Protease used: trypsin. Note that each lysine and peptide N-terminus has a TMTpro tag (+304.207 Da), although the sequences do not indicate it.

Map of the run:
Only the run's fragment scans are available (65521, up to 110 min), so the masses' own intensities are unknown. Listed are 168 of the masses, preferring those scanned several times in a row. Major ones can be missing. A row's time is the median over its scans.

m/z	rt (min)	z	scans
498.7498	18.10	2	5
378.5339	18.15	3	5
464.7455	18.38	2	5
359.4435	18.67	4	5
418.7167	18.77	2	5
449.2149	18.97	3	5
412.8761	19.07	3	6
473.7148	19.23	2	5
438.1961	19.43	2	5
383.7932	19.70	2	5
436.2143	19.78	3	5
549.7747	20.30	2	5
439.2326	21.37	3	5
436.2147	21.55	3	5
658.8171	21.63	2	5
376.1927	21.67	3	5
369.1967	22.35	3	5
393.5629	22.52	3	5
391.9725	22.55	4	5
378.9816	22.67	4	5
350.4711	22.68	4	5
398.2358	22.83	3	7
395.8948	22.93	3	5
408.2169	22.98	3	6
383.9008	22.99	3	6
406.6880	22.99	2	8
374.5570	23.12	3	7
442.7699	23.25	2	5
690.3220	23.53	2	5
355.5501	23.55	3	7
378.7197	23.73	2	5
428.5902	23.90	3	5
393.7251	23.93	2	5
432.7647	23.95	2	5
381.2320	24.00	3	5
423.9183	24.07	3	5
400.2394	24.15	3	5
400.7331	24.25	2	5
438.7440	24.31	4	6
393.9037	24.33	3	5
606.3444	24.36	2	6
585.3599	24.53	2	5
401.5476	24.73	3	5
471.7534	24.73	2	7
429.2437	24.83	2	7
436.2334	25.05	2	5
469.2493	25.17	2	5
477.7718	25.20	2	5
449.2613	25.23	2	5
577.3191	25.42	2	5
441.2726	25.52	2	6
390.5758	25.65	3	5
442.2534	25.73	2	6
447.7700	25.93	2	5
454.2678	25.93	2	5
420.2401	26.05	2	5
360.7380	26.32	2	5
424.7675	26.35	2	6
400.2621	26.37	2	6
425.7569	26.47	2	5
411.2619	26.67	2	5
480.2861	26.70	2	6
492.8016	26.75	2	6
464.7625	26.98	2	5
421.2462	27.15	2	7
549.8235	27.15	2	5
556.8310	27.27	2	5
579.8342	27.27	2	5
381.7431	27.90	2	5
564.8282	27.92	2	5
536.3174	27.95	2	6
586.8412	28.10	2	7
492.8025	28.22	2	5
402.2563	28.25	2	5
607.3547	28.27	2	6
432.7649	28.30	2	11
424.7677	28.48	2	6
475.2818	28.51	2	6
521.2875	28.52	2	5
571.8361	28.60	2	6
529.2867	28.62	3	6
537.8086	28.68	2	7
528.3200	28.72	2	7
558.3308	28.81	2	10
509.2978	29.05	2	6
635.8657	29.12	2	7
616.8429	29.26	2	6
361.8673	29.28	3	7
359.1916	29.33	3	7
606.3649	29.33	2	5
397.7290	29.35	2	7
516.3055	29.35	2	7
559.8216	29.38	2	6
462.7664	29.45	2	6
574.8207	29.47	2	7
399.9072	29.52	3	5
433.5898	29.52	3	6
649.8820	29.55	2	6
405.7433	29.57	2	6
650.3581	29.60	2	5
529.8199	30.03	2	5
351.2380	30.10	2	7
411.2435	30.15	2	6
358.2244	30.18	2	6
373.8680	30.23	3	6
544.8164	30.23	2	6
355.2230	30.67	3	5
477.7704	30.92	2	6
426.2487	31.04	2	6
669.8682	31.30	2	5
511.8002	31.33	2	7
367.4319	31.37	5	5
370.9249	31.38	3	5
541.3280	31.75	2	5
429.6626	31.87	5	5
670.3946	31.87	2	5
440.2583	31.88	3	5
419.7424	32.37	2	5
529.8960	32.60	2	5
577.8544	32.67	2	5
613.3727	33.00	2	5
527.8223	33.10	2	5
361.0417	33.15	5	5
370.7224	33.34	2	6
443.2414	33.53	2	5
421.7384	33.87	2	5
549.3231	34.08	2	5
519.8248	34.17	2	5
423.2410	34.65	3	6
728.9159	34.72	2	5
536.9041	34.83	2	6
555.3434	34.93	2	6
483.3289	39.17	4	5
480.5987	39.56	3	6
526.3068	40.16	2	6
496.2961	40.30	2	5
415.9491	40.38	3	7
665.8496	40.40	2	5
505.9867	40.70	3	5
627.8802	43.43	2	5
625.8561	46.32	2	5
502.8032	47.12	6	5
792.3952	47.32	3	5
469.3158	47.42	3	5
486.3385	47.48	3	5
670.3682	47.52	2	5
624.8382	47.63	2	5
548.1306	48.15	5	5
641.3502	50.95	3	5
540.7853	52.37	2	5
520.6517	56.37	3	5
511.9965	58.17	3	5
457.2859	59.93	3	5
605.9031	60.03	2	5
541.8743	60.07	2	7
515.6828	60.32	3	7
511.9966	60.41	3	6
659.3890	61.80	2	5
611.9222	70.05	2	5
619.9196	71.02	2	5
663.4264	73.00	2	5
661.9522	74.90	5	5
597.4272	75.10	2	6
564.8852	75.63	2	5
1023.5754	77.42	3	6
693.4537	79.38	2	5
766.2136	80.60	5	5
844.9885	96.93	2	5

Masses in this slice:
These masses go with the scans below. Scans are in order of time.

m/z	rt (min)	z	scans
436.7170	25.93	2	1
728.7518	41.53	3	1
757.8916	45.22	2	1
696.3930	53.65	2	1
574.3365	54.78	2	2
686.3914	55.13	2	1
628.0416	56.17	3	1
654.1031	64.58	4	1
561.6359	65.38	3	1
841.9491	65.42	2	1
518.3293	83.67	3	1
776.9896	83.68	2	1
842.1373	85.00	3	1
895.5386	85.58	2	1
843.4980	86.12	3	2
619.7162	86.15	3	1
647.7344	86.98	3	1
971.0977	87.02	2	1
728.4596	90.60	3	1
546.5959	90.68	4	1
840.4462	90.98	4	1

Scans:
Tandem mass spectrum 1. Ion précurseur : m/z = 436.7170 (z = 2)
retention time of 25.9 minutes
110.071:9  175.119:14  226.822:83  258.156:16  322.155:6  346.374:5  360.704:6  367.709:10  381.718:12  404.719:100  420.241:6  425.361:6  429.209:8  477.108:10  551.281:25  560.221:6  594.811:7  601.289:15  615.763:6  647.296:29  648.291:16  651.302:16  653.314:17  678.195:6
Matched peaks: no ion series assigned
Call: no reliable match

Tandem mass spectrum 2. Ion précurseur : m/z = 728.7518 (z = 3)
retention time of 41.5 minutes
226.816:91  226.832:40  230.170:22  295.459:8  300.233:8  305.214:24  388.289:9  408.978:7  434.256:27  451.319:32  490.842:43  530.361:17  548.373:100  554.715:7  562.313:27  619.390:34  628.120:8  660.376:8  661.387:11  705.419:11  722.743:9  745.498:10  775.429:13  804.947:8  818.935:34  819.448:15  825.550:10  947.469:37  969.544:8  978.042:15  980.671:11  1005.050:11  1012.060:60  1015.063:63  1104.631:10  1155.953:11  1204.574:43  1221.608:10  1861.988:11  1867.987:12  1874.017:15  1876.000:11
Matched peaks: 305.214 = whole tag, 434.256 = b1+, 451.319 = y1+, 490.842 = y3++, 530.361 = y2-H2O+, 548.373 = y2+, 562.313 = b2+, 619.390 = y6++, 661.387 = b3+, 705.419 = y8++, 722.743 = precursor-H2O+++, 775.429 = b4+, 818.935 = b10++, 947.469 = b6+, 980.671 = y3+, 1204.574 = b9+
Call: EQVNGDAADKPK, probability 0.99

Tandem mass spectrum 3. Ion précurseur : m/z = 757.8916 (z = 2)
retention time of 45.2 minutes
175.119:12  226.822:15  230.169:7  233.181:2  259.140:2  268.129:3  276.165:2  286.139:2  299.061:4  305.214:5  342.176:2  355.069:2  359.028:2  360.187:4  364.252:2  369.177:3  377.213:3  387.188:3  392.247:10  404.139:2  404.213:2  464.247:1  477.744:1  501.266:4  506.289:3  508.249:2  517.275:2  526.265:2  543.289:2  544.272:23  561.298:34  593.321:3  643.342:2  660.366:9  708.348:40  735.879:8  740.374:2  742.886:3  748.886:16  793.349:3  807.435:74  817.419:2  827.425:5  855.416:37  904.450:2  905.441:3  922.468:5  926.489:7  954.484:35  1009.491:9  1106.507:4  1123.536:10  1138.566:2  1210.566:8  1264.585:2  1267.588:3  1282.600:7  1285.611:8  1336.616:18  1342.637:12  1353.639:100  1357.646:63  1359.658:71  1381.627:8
Matched peaks: 175.119 = y1+, 259.140 = y2-NH3+, 268.129 = int. PST-H2O, 276.165 = y2+, 286.139 = int. PST, 305.214 = whole tag, 360.187 = y3-NH3+, 364.252 = a1+, 377.213 = y3+, 387.188 = int. PSTT, 392.247 = b1+, 464.247 = y4+, 506.289 = b2+, 543.289 = y5-H2O+, 544.272 = y5-NH3+, 561.298 = y5+, 593.321 = b3+, 643.342 = y6-NH3+, 660.366 = y6+, 708.348 = b4+, 748.886 = precursor-H2O++, 807.435 = y7+, 827.425 = a5+, 855.416 = b5+, 904.450 = y8-H2O+, 905.441 = y8-NH3+, 922.468 = y8+, 926.489 = a6+, 954.484 = b6+, 1009.491 = y9+, 1106.507 = y10-NH3+, 1123.536 = y10+, 1138.566 = b8+
Call: SNSDFVPSTTR, probability 0.99

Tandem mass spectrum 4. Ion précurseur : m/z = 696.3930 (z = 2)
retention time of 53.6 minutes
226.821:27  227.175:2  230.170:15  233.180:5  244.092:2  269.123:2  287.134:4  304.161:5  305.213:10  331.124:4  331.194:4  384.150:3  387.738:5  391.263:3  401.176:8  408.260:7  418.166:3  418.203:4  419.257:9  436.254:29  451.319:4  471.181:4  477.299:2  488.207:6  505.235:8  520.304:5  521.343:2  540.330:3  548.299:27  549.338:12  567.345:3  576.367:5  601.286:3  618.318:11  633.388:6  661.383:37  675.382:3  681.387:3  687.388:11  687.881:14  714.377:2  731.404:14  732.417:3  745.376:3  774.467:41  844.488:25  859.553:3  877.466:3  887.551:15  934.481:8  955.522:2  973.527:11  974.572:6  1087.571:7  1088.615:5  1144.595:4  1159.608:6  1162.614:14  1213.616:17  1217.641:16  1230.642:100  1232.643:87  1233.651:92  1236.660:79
Matched peaks: 287.134 = y2-NH3+, 304.161 = y2+, 305.213 = whole tag, 331.124 = int. SNE, 391.263 = a1+, 401.176 = y3-NH3+, 418.203 = y3+, 419.257 = b1+, 488.207 = y4-NH3+, 505.235 = y4+, 520.304 = a2+, 548.299 = b2+, 618.318 = y5+, 633.388 = a3+, 661.383 = b3+, 687.388 = precursor-H2O++, 687.881 = precursor-NH3++, 714.377 = y6-NH3+, 731.404 = y6+, 774.467 = b4+, 844.488 = y7+, 859.553 = a5+, 887.551 = b5+, 955.522 = y8-H2O+, 973.527 = y8+, 1088.615 = b7+
Call: NEILLSNER, probability 0.99

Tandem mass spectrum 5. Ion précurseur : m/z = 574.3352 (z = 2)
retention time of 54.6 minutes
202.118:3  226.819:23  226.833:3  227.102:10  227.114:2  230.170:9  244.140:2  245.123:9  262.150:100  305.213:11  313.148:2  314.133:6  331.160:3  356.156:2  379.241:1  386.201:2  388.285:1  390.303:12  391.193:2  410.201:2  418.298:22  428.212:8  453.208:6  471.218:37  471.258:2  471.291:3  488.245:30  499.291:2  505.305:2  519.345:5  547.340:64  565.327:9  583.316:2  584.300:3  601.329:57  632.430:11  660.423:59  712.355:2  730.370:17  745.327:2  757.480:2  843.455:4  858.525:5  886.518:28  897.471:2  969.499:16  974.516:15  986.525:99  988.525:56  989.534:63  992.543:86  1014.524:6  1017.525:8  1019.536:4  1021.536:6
Matched peaks: 227.102 = int. PE, 244.140 = y2-H2O+, 245.123 = y2-NH3+, 262.150 = y2+, 305.213 = whole tag, 314.133 = int. PES, 390.303 = a1+, 391.193 = y3+, 418.298 = b1+, 471.218 = y4-NH3+, 488.245 = y4+, 519.345 = a2+, 547.340 = b2+, 565.327 = precursor-H2O++, 583.316 = y5-H2O+, 584.300 = y5-NH3+, 601.329 = y5+, 632.430 = a3+, 660.423 = b3+, 712.355 = y6-H2O+, 730.370 = y6+, 757.480 = b4+, 858.525 = a5+, 886.518 = b5+
Call: IEIPESR, probability 0.98

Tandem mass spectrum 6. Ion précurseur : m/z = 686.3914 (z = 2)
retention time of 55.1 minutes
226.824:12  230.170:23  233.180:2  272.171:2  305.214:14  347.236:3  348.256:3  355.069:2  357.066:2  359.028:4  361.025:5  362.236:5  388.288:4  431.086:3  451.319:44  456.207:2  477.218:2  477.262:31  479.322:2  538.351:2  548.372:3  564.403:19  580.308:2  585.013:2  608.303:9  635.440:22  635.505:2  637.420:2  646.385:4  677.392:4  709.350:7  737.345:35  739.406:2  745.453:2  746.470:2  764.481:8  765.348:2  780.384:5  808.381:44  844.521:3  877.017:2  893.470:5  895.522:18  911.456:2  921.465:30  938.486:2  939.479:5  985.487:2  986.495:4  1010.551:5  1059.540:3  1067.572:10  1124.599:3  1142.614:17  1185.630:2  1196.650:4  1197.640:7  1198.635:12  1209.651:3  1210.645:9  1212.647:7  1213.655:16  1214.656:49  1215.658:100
Matched peaks: 305.214 = whole tag, 362.236 = b1+, 451.319 = y1+, 477.262 = b2+, 564.403 = y2+, 580.308 = a3+, 608.303 = b3+, 635.440 = y3+, 677.392 = precursor-H2O++, 709.350 = a4+, 737.345 = b4+, 746.470 = y4-H2O+, 764.481 = y4+, 780.384 = a5+, 808.381 = b5+, 893.470 = a6+, 895.522 = y5+, 921.465 = b6+, 1010.551 = y6+
Call: GDMEALK, probability 0.99

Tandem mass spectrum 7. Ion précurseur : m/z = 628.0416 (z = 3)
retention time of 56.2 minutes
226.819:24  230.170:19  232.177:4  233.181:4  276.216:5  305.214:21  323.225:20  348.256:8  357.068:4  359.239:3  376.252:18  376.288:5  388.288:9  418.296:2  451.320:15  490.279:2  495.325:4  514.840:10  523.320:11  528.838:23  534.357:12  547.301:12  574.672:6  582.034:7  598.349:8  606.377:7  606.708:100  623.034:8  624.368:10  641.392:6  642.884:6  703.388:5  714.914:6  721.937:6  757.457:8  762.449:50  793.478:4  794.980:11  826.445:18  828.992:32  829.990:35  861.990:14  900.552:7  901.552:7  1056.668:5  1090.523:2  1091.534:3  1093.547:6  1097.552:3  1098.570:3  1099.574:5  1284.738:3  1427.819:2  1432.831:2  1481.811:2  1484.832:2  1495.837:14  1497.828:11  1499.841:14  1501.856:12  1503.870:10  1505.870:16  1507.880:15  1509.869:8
Matched peaks: 305.214 = whole tag, 348.256 = a1+, 376.252 = b1+, 451.320 = y1+, 495.325 = a2+, 523.320 = b2+, 528.838 = b4++, 534.357 = y2-CH4SO+, 598.349 = y2+, 606.708 = precursor-CH4SO+++, 624.368 = b3+, 642.884 = b6++, 762.449 = y4-CH4SO+, 826.445 = y4+, 1056.668 = b4+
Call: AFTKPMM[Oxidation]K, probability 0.98

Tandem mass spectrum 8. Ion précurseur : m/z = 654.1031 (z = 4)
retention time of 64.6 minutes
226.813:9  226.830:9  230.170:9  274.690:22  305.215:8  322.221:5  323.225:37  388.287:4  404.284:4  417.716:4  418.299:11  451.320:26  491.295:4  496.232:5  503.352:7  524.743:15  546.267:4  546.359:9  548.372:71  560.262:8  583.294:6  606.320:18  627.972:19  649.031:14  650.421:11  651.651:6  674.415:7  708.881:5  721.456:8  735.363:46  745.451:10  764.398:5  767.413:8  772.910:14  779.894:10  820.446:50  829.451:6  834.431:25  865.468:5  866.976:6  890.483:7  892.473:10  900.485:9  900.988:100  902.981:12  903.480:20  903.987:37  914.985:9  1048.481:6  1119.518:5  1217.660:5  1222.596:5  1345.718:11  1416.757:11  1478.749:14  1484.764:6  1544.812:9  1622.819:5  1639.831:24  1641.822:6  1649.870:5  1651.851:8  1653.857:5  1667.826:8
Matched peaks: 274.690 = y2++, 305.215 = whole tag, 451.320 = y1+, 491.295 = b1+, 548.372 = y2+, 606.320 = b2+, 627.972 = b13+++, 651.651 = b14+++, 735.363 = b3+, 779.894 = b10++, 834.431 = b4+, 890.483 = y13++
Call: WDEVPQIDRDHEGALPK, probability 0.99

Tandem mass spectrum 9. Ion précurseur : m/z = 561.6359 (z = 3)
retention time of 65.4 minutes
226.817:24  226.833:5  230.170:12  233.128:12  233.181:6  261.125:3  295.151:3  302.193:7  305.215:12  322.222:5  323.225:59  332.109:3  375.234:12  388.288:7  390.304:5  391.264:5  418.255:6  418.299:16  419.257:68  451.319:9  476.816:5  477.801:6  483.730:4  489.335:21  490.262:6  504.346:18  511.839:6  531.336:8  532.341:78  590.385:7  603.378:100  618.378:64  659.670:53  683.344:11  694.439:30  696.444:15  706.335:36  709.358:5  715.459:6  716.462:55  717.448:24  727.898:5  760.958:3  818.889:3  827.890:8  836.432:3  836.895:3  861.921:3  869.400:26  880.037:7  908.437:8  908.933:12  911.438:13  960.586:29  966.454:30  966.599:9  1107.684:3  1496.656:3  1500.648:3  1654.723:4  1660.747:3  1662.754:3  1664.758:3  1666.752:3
Matched peaks: 305.215 = whole tag, 332.109 = int. SED, 375.234 = y3+, 390.304 = a1+, 418.299 = b1+, 483.730 = y8++, 489.335 = b2+, 490.262 = y4+, 590.385 = a3+, 618.378 = b3+, 706.335 = y6+, 717.448 = b4+, 869.400 = y7+, 966.454 = y8+
Call: IAEVPYSEDLSR, probability 0.99

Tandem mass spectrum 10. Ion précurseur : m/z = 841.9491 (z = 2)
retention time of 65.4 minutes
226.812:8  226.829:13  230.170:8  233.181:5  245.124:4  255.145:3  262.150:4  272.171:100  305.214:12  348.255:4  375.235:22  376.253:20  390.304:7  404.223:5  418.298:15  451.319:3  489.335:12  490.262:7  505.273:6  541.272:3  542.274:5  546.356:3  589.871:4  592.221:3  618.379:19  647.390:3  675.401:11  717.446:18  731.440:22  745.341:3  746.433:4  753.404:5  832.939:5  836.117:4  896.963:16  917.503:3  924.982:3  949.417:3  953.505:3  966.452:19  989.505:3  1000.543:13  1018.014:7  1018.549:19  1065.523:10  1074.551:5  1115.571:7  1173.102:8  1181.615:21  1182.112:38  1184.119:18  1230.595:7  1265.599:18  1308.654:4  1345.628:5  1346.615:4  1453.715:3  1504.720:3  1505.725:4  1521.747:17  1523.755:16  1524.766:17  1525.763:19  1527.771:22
The same neutral mass as scan 9, at another charge and at about the same time. Shared peaks include scan 9's b1+, b2+, b3+, b4+, y3+, y4+ and y8+.
Matched peaks: 245.124 = y2-NH3+, 262.150 = y2+, 305.214 = whole tag, 375.235 = y3+, 390.304 = a1+, 418.298 = b1+, 489.335 = b2+, 490.262 = y4+, 592.221 = int. PYSED, 618.379 = b3+, 717.446 = b4+, 832.939 = precursor-H2O++, 949.417 = y8-NH3+, 966.452 = y8+, 1065.523 = y9+, 1265.599 = y11+, 1308.654 = b9+
Call: IAEVPYSEDLSR, probability 0.99

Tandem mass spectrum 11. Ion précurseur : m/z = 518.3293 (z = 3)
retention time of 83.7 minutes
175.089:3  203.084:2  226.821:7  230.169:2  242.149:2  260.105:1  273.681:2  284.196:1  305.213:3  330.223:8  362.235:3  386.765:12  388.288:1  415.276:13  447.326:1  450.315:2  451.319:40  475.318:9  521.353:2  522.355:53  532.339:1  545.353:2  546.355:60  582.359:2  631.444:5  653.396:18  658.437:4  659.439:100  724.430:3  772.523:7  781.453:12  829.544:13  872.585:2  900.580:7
Matched peaks: 175.089 = int. AM-CO, 203.084 = int. AM, 242.149 = int. IGA, 260.105 = int. GAM, 284.196 = int. LIG, 305.213 = whole tag, 362.235 = b1+, 447.326 = a2+, 451.319 = y1+, 475.318 = b2+, 522.355 = y2+, 546.355 = b3+, 631.444 = a4+, 653.396 = y3+, 659.439 = b4+, 724.430 = y4+, 772.523 = b5+, 781.453 = y5+, 829.544 = b6+, 872.585 = a7+, 900.580 = b7+
Call: GLALIGAMAK, probability 0.99

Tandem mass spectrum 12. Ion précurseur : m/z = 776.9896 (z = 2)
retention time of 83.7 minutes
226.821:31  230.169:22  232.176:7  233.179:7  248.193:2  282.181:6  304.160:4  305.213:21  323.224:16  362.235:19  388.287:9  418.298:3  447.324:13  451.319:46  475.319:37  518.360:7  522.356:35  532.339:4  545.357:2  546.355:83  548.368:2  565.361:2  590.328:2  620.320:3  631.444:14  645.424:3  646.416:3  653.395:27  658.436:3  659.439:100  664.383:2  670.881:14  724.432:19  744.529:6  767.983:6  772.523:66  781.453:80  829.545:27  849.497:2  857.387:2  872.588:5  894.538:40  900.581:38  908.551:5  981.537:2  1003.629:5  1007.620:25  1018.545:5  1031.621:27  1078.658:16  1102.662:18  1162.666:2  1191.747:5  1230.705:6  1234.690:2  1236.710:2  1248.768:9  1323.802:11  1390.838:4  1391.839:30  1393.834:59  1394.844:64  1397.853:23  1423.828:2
Same neutral mass as scan 11, at another charge and at about the same time. Recurring here: that scan's b5+, b6+, b7+, y1+, y2+, y3+, y4+ and y5+.
Matched peaks: 305.213 = whole tag, 362.235 = b1+, 447.324 = a2+, 451.319 = y1+, 475.319 = b2+, 518.360 = a3+, 522.356 = y2+, 546.355 = b3+, 631.444 = a4+, 653.395 = y3+, 659.439 = b4+, 724.432 = y4+, 744.529 = a5+, 767.983 = precursor-H2O++, 772.523 = b5+, 781.453 = y5+, 829.545 = b6+, 872.588 = a7+, 894.538 = y6+, 900.581 = b7+, 1003.629 = a8+, 1007.620 = y7+, 1031.621 = b8+, 1078.658 = y8+, 1102.662 = b9+, 1191.747 = y9+
Call: GLALIGAMAK, probability 0.99

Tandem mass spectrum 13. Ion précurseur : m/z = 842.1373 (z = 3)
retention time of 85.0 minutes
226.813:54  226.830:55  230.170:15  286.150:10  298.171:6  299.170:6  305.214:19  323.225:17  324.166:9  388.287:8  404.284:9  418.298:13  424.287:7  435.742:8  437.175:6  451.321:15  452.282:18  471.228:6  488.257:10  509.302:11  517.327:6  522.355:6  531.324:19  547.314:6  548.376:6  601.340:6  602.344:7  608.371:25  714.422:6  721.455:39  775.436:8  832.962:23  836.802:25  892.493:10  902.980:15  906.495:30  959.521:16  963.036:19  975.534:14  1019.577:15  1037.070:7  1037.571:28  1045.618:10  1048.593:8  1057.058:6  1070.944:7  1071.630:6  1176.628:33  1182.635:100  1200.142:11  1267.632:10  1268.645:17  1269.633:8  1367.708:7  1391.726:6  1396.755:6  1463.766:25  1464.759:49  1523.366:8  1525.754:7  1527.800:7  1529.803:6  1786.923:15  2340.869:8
Matched peaks: 286.150 = y2-NH3+, 299.170 = int. LGQ, 305.214 = whole tag, 424.287 = a1+, 452.282 = b1+, 471.228 = y4-NH3+, 488.257 = y4+, 509.302 = b2+, 531.324 = b7++, 601.340 = y5+, 608.371 = b3+, 714.422 = y6+, 721.455 = b4+, 775.436 = b11++, 975.534 = y8+, 1037.070 = y18++, 1267.632 = y10+, 1463.766 = y12+, 1786.923 = y15-NH3+
Call: FGVLPSRPVYENFLLGQQR, probability 0.99

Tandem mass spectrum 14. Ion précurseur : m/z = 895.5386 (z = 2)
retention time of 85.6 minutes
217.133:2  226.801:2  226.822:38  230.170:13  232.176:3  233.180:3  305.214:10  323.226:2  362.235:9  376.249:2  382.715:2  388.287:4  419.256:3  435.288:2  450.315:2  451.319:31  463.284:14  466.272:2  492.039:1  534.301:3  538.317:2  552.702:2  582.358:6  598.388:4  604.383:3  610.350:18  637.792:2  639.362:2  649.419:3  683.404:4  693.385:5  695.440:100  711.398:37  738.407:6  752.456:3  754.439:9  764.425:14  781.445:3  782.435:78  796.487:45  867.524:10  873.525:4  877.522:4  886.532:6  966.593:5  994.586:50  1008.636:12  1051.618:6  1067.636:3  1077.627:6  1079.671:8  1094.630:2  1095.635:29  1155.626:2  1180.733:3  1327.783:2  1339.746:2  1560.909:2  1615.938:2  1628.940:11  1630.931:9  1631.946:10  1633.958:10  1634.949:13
Matched peaks: 305.214 = whole tag, 362.235 = b1+, 435.288 = a2+, 451.319 = y1+, 463.284 = b2+, 582.358 = a3+, 598.388 = y2+, 610.350 = b3+, 683.404 = a4+, 693.385 = b4-H2O+, 695.440 = y3+, 711.398 = b4+, 754.439 = a5+, 764.425 = b5-H2O+, 782.435 = b5+, 796.487 = y4+, 886.532 = precursor-H2O++, 966.593 = a7+, 994.586 = b7+, 1008.636 = y6+, 1067.636 = a8+, 1077.627 = b8-H2O+, 1079.671 = y7+, 1095.635 = b8+, 1180.733 = y8+, 1327.783 = y9+, 1339.746 = b10+
Call: GTFTALVTPFK, probability 0.99

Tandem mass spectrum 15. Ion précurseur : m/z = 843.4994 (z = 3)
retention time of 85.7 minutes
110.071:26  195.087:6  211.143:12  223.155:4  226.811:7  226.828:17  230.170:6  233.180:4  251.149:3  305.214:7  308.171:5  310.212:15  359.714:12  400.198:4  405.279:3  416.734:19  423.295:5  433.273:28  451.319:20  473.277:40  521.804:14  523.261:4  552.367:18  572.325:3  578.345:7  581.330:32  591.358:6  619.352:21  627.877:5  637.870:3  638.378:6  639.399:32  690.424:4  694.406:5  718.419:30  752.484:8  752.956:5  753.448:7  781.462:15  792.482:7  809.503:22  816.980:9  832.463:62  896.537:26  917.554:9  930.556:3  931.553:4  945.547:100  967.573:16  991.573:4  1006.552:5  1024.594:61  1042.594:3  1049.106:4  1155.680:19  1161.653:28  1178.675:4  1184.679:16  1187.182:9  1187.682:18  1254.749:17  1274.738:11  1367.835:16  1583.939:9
Matched peaks: 110.071 = imm(H), 195.087 = int. HG, 211.143 = int. LP, 223.155 = int. LH-CO, 251.149 = int. LH, 305.214 = whole tag, 308.171 = int. LHG, 310.212 = int. PLV, 400.198 = int. WVN, 405.279 = a1+, 423.295 = int. LPLV, 433.273 = b1+, 451.319 = y1+, 552.367 = y2+, 572.325 = y9-H2O++, 581.330 = y9++, 591.358 = a2+, 619.352 = b2+, 637.870 = y10++, 639.399 = y3+, 690.424 = a3+, 718.419 = b3+, 752.484 = y4+, 752.956 = b10++, 781.462 = b11++, 792.482 = y13++, 809.503 = y5+, 816.980 = b12++, 832.463 = b4+, 896.537 = y6+, 917.554 = a5+, 945.547 = b5+, 967.573 = y7+, 1024.594 = y8+, 1042.594 = b6+, 1155.680 = b7+, 1161.653 = y9+, 1254.749 = b8+, 1274.738 = y10+, 1367.835 = b9+, 1583.939 = y13+
Call: QWVNLPLVLHGASGLSTK, probability 0.99

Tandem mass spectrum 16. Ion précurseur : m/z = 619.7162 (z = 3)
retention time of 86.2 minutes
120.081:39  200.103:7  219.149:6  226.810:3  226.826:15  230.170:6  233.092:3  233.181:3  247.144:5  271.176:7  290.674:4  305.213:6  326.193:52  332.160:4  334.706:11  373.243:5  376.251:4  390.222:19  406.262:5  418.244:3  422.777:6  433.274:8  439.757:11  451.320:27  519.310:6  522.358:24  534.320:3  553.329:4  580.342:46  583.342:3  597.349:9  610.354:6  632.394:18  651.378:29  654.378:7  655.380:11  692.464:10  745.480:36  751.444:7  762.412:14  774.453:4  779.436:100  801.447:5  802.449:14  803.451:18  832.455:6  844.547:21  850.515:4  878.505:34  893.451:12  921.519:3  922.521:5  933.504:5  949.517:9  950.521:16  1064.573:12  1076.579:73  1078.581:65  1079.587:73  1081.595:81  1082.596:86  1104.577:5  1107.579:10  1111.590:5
Matched peaks: 305.213 = whole tag, 451.320 = y1+, 519.310 = b2+, 522.358 = y2+, 632.394 = b3+, 692.464 = y4+, 745.480 = b4+, 844.547 = b5+
Call: VDLLVYSAGIAK, probability 0.90

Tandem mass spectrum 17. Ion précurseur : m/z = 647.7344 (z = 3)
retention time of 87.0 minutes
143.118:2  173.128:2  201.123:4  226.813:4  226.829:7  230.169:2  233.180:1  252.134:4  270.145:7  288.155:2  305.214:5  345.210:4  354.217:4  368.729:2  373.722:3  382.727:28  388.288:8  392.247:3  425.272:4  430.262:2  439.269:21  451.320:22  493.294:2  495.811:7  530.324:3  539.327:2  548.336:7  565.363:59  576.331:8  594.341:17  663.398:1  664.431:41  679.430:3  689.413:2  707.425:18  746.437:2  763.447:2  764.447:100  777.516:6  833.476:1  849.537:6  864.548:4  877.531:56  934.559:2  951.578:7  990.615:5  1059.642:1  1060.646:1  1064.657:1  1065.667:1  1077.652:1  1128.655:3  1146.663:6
Matched peaks: 173.128 = int. IS-CO, 201.123 = int. IS, 270.145 = int. ISS-H2O, 288.155 = int. ISS, 305.214 = whole tag, 392.247 = b1+, 451.320 = y1+, 493.294 = b2+, 548.336 = y2-NH3+, 565.363 = y2+, 576.331 = b3-H2O+, 594.341 = b3+, 664.431 = y3+, 679.430 = a4+, 689.413 = b4-H2O+, 707.425 = b4+, 746.437 = b5-H2O+, 764.447 = b5+, 777.516 = y4+, 849.537 = a6+, 864.548 = y5+, 877.531 = b6+, 934.559 = y6-NH3+, 951.578 = y6+, 990.615 = b7+, 1059.642 = b8-H2O+, 1060.646 = b8-H2O+ 13C, 1064.657 = y7+, 1065.667 = y7+ 13C, 1077.652 = b8+, 1146.663 = b9-H2O+
Call: STTIGIISSLVNK, probability 0.99

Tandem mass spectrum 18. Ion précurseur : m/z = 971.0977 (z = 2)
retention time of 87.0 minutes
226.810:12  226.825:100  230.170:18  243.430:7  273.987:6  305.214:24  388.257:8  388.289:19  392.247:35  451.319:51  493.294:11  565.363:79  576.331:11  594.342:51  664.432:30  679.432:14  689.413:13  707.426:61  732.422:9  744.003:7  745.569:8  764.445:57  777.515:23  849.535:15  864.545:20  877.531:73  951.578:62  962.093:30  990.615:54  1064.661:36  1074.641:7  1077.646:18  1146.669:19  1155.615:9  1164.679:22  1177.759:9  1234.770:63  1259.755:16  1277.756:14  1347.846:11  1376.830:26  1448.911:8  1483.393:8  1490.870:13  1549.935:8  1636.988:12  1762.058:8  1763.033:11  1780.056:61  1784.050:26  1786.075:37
Same neutral mass as scan 17, in a different charge state and at about the same time. Recurring here: that scan's b8+, y1+, y2+, y3+, y4+, y5+, y6+ and y7+.
Matched peaks: 305.214 = whole tag, 392.247 = b1+, 451.319 = y1+, 493.294 = b2+, 565.363 = y2+, 576.331 = b3-H2O+, 594.342 = b3+, 664.432 = y3+, 679.432 = a4+, 689.413 = b4-H2O+, 707.426 = b4+, 764.445 = b5+, 777.515 = y4+, 849.535 = a6+, 864.545 = y5+, 877.531 = b6+, 951.578 = y6+, 962.093 = precursor-H2O++, 990.615 = b7+, 1064.661 = y7+, 1077.646 = b8+, 1146.669 = b9-H2O+, 1164.679 = b9+, 1234.770 = y9+, 1259.755 = b10-H2O+, 1277.756 = b10+, 1347.846 = y10+, 1376.830 = b11+, 1448.911 = y11+, 1490.870 = b12+, 1549.935 = y12+
Call: STTIGIISSLVNK, probability 0.99

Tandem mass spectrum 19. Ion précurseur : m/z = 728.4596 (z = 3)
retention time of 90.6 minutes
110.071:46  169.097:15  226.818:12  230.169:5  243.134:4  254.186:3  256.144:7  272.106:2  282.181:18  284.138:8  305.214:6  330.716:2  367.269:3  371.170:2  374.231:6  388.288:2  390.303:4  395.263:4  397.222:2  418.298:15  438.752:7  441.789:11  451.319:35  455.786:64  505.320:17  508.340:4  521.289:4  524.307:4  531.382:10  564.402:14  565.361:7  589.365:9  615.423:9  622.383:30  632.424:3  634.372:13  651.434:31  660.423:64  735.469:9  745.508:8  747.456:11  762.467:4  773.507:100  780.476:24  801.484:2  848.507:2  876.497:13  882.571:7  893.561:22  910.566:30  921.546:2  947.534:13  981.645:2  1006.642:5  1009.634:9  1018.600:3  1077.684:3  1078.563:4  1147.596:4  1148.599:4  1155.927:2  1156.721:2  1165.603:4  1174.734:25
Matched peaks: 110.071 = imm(H), 169.097 = int. PA, 243.134 = int. IE, 282.181 = int. PAI, 305.214 = whole tag, 390.303 = a1+, 395.263 = int. PAIL, 418.298 = b1+, 451.319 = y1+, 455.786 = b5++, 505.320 = b6++, 524.307 = int. PAILE, 531.382 = b2+, 564.402 = y2+, 589.365 = b8++, 632.424 = a3+, 651.434 = y3+, 660.423 = b3+, 745.508 = a4+, 762.467 = y4-H2O+, 773.507 = b4+, 780.476 = y4+, 801.484 = b12-H2O++, 882.571 = a5+, 893.561 = y5+, 910.566 = b5+, 981.645 = a6+, 1006.642 = y6+, 1009.634 = b6+, 1077.684 = y7+, 1156.721 = y8-H2O+, 1174.734 = y8+
Call: IIEIHVPAILESLK, probability 0.99

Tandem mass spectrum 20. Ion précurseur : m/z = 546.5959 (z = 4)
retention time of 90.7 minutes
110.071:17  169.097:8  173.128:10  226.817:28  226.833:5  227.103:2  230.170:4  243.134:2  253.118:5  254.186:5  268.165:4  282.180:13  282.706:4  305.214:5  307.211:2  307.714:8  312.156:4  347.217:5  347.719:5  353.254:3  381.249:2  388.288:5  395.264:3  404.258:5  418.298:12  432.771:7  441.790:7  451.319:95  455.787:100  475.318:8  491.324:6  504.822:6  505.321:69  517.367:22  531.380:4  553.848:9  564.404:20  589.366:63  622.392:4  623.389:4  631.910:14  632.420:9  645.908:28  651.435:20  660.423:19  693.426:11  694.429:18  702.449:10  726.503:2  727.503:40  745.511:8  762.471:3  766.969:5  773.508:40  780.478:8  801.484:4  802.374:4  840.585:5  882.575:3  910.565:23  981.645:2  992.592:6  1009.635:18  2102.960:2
Same neutral mass as scan 19, at another charge and at about the same time. Shared peaks include scan 19's b5++, b6+, b6++, b8++, y1+, y2+, y3+ and y4+.
Matched peaks: 110.071 = imm(H), 169.097 = int. PA, 243.134 = int. IE, 268.165 = int. VPA, 282.180 = int. PAI, 282.706 = y2++, 305.214 = whole tag, 381.249 = int. VPAI, 395.264 = int. PAIL, 418.298 = b1+, 451.319 = y1+, 455.787 = b5++, 505.321 = b6++, 531.380 = b2+, 553.848 = b7++, 564.404 = y2+, 589.366 = b8++, 645.908 = b9++, 651.435 = y3+, 660.423 = b3+, 702.449 = b10++, 745.511 = a4+, 762.471 = y11++, 766.969 = b11++, 773.508 = b4+, 780.478 = y4+, 801.484 = b12-H2O++, 882.575 = a5+, 910.565 = b5+, 981.645 = a6+, 1009.635 = b6+
Call: IIEIHVPAILESLK, probability 0.99

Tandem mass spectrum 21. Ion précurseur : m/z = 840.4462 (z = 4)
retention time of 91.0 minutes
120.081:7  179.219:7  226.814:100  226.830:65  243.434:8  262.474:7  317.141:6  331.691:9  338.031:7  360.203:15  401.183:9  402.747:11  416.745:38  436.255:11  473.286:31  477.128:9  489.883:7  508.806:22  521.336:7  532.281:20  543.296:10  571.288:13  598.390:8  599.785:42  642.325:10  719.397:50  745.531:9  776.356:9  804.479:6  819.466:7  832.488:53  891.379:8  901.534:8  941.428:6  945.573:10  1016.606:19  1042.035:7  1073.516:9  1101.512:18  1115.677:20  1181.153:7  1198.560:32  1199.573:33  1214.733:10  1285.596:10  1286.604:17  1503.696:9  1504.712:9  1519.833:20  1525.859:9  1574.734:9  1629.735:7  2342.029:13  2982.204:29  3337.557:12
Matched peaks: 120.081 = imm(F), 401.183 = int. PGVM[Oxidation], 532.281 = y5+, 571.288 = int. PGVM[Oxidation]GI, 599.785 = y11++, 719.397 = b6+, 776.356 = y7+, 832.488 = b7+, 891.379 = y8+, 945.573 = b8+, 1016.606 = b9+, 1101.512 = y10+, 1115.677 = b10+, 1198.560 = y11+, 1199.573 = y11+ 13C, 1214.733 = b11+, 1285.596 = y12+, 1503.696 = y14+, 1504.712 = y14+ 13C, 1574.734 = y15+
Call: SGVGGGILAVVPGVM[Oxidation]GIAAFSPPLDEDGNSVR, probability 0.90

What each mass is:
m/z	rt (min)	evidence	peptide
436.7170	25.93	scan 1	unknown
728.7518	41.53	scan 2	EQVNGDAADKPK
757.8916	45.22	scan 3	SNSDFVPSTTR
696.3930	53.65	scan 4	NEILLSNER
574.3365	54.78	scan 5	IEIPESR
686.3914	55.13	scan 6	GDMEALK
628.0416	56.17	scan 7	AFTKPMM[Oxidation]K
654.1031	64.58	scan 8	WDEVPQIDRDHEGALPK
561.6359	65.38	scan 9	IAEVPYSEDLSR
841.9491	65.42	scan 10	IAEVPYSEDLSR
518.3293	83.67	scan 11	GLALIGAMAK
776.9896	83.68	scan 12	GLALIGAMAK
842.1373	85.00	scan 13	FGVLPSRPVYENFLLGQQR
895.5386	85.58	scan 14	GTFTALVTPFK
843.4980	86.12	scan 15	QWVNLPLVLHGASGLSTK
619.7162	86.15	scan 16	VDLLVYSAGIAK
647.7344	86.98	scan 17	STTIGIISSLVNK
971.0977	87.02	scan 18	STTIGIISSLVNK
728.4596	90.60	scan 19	IIEIHVPAILESLK
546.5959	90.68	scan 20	IIEIHVPAILESLK
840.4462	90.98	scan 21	SGVGGGILAVVPGVM[Oxidation]GIAAFSPPLDEDGNSVR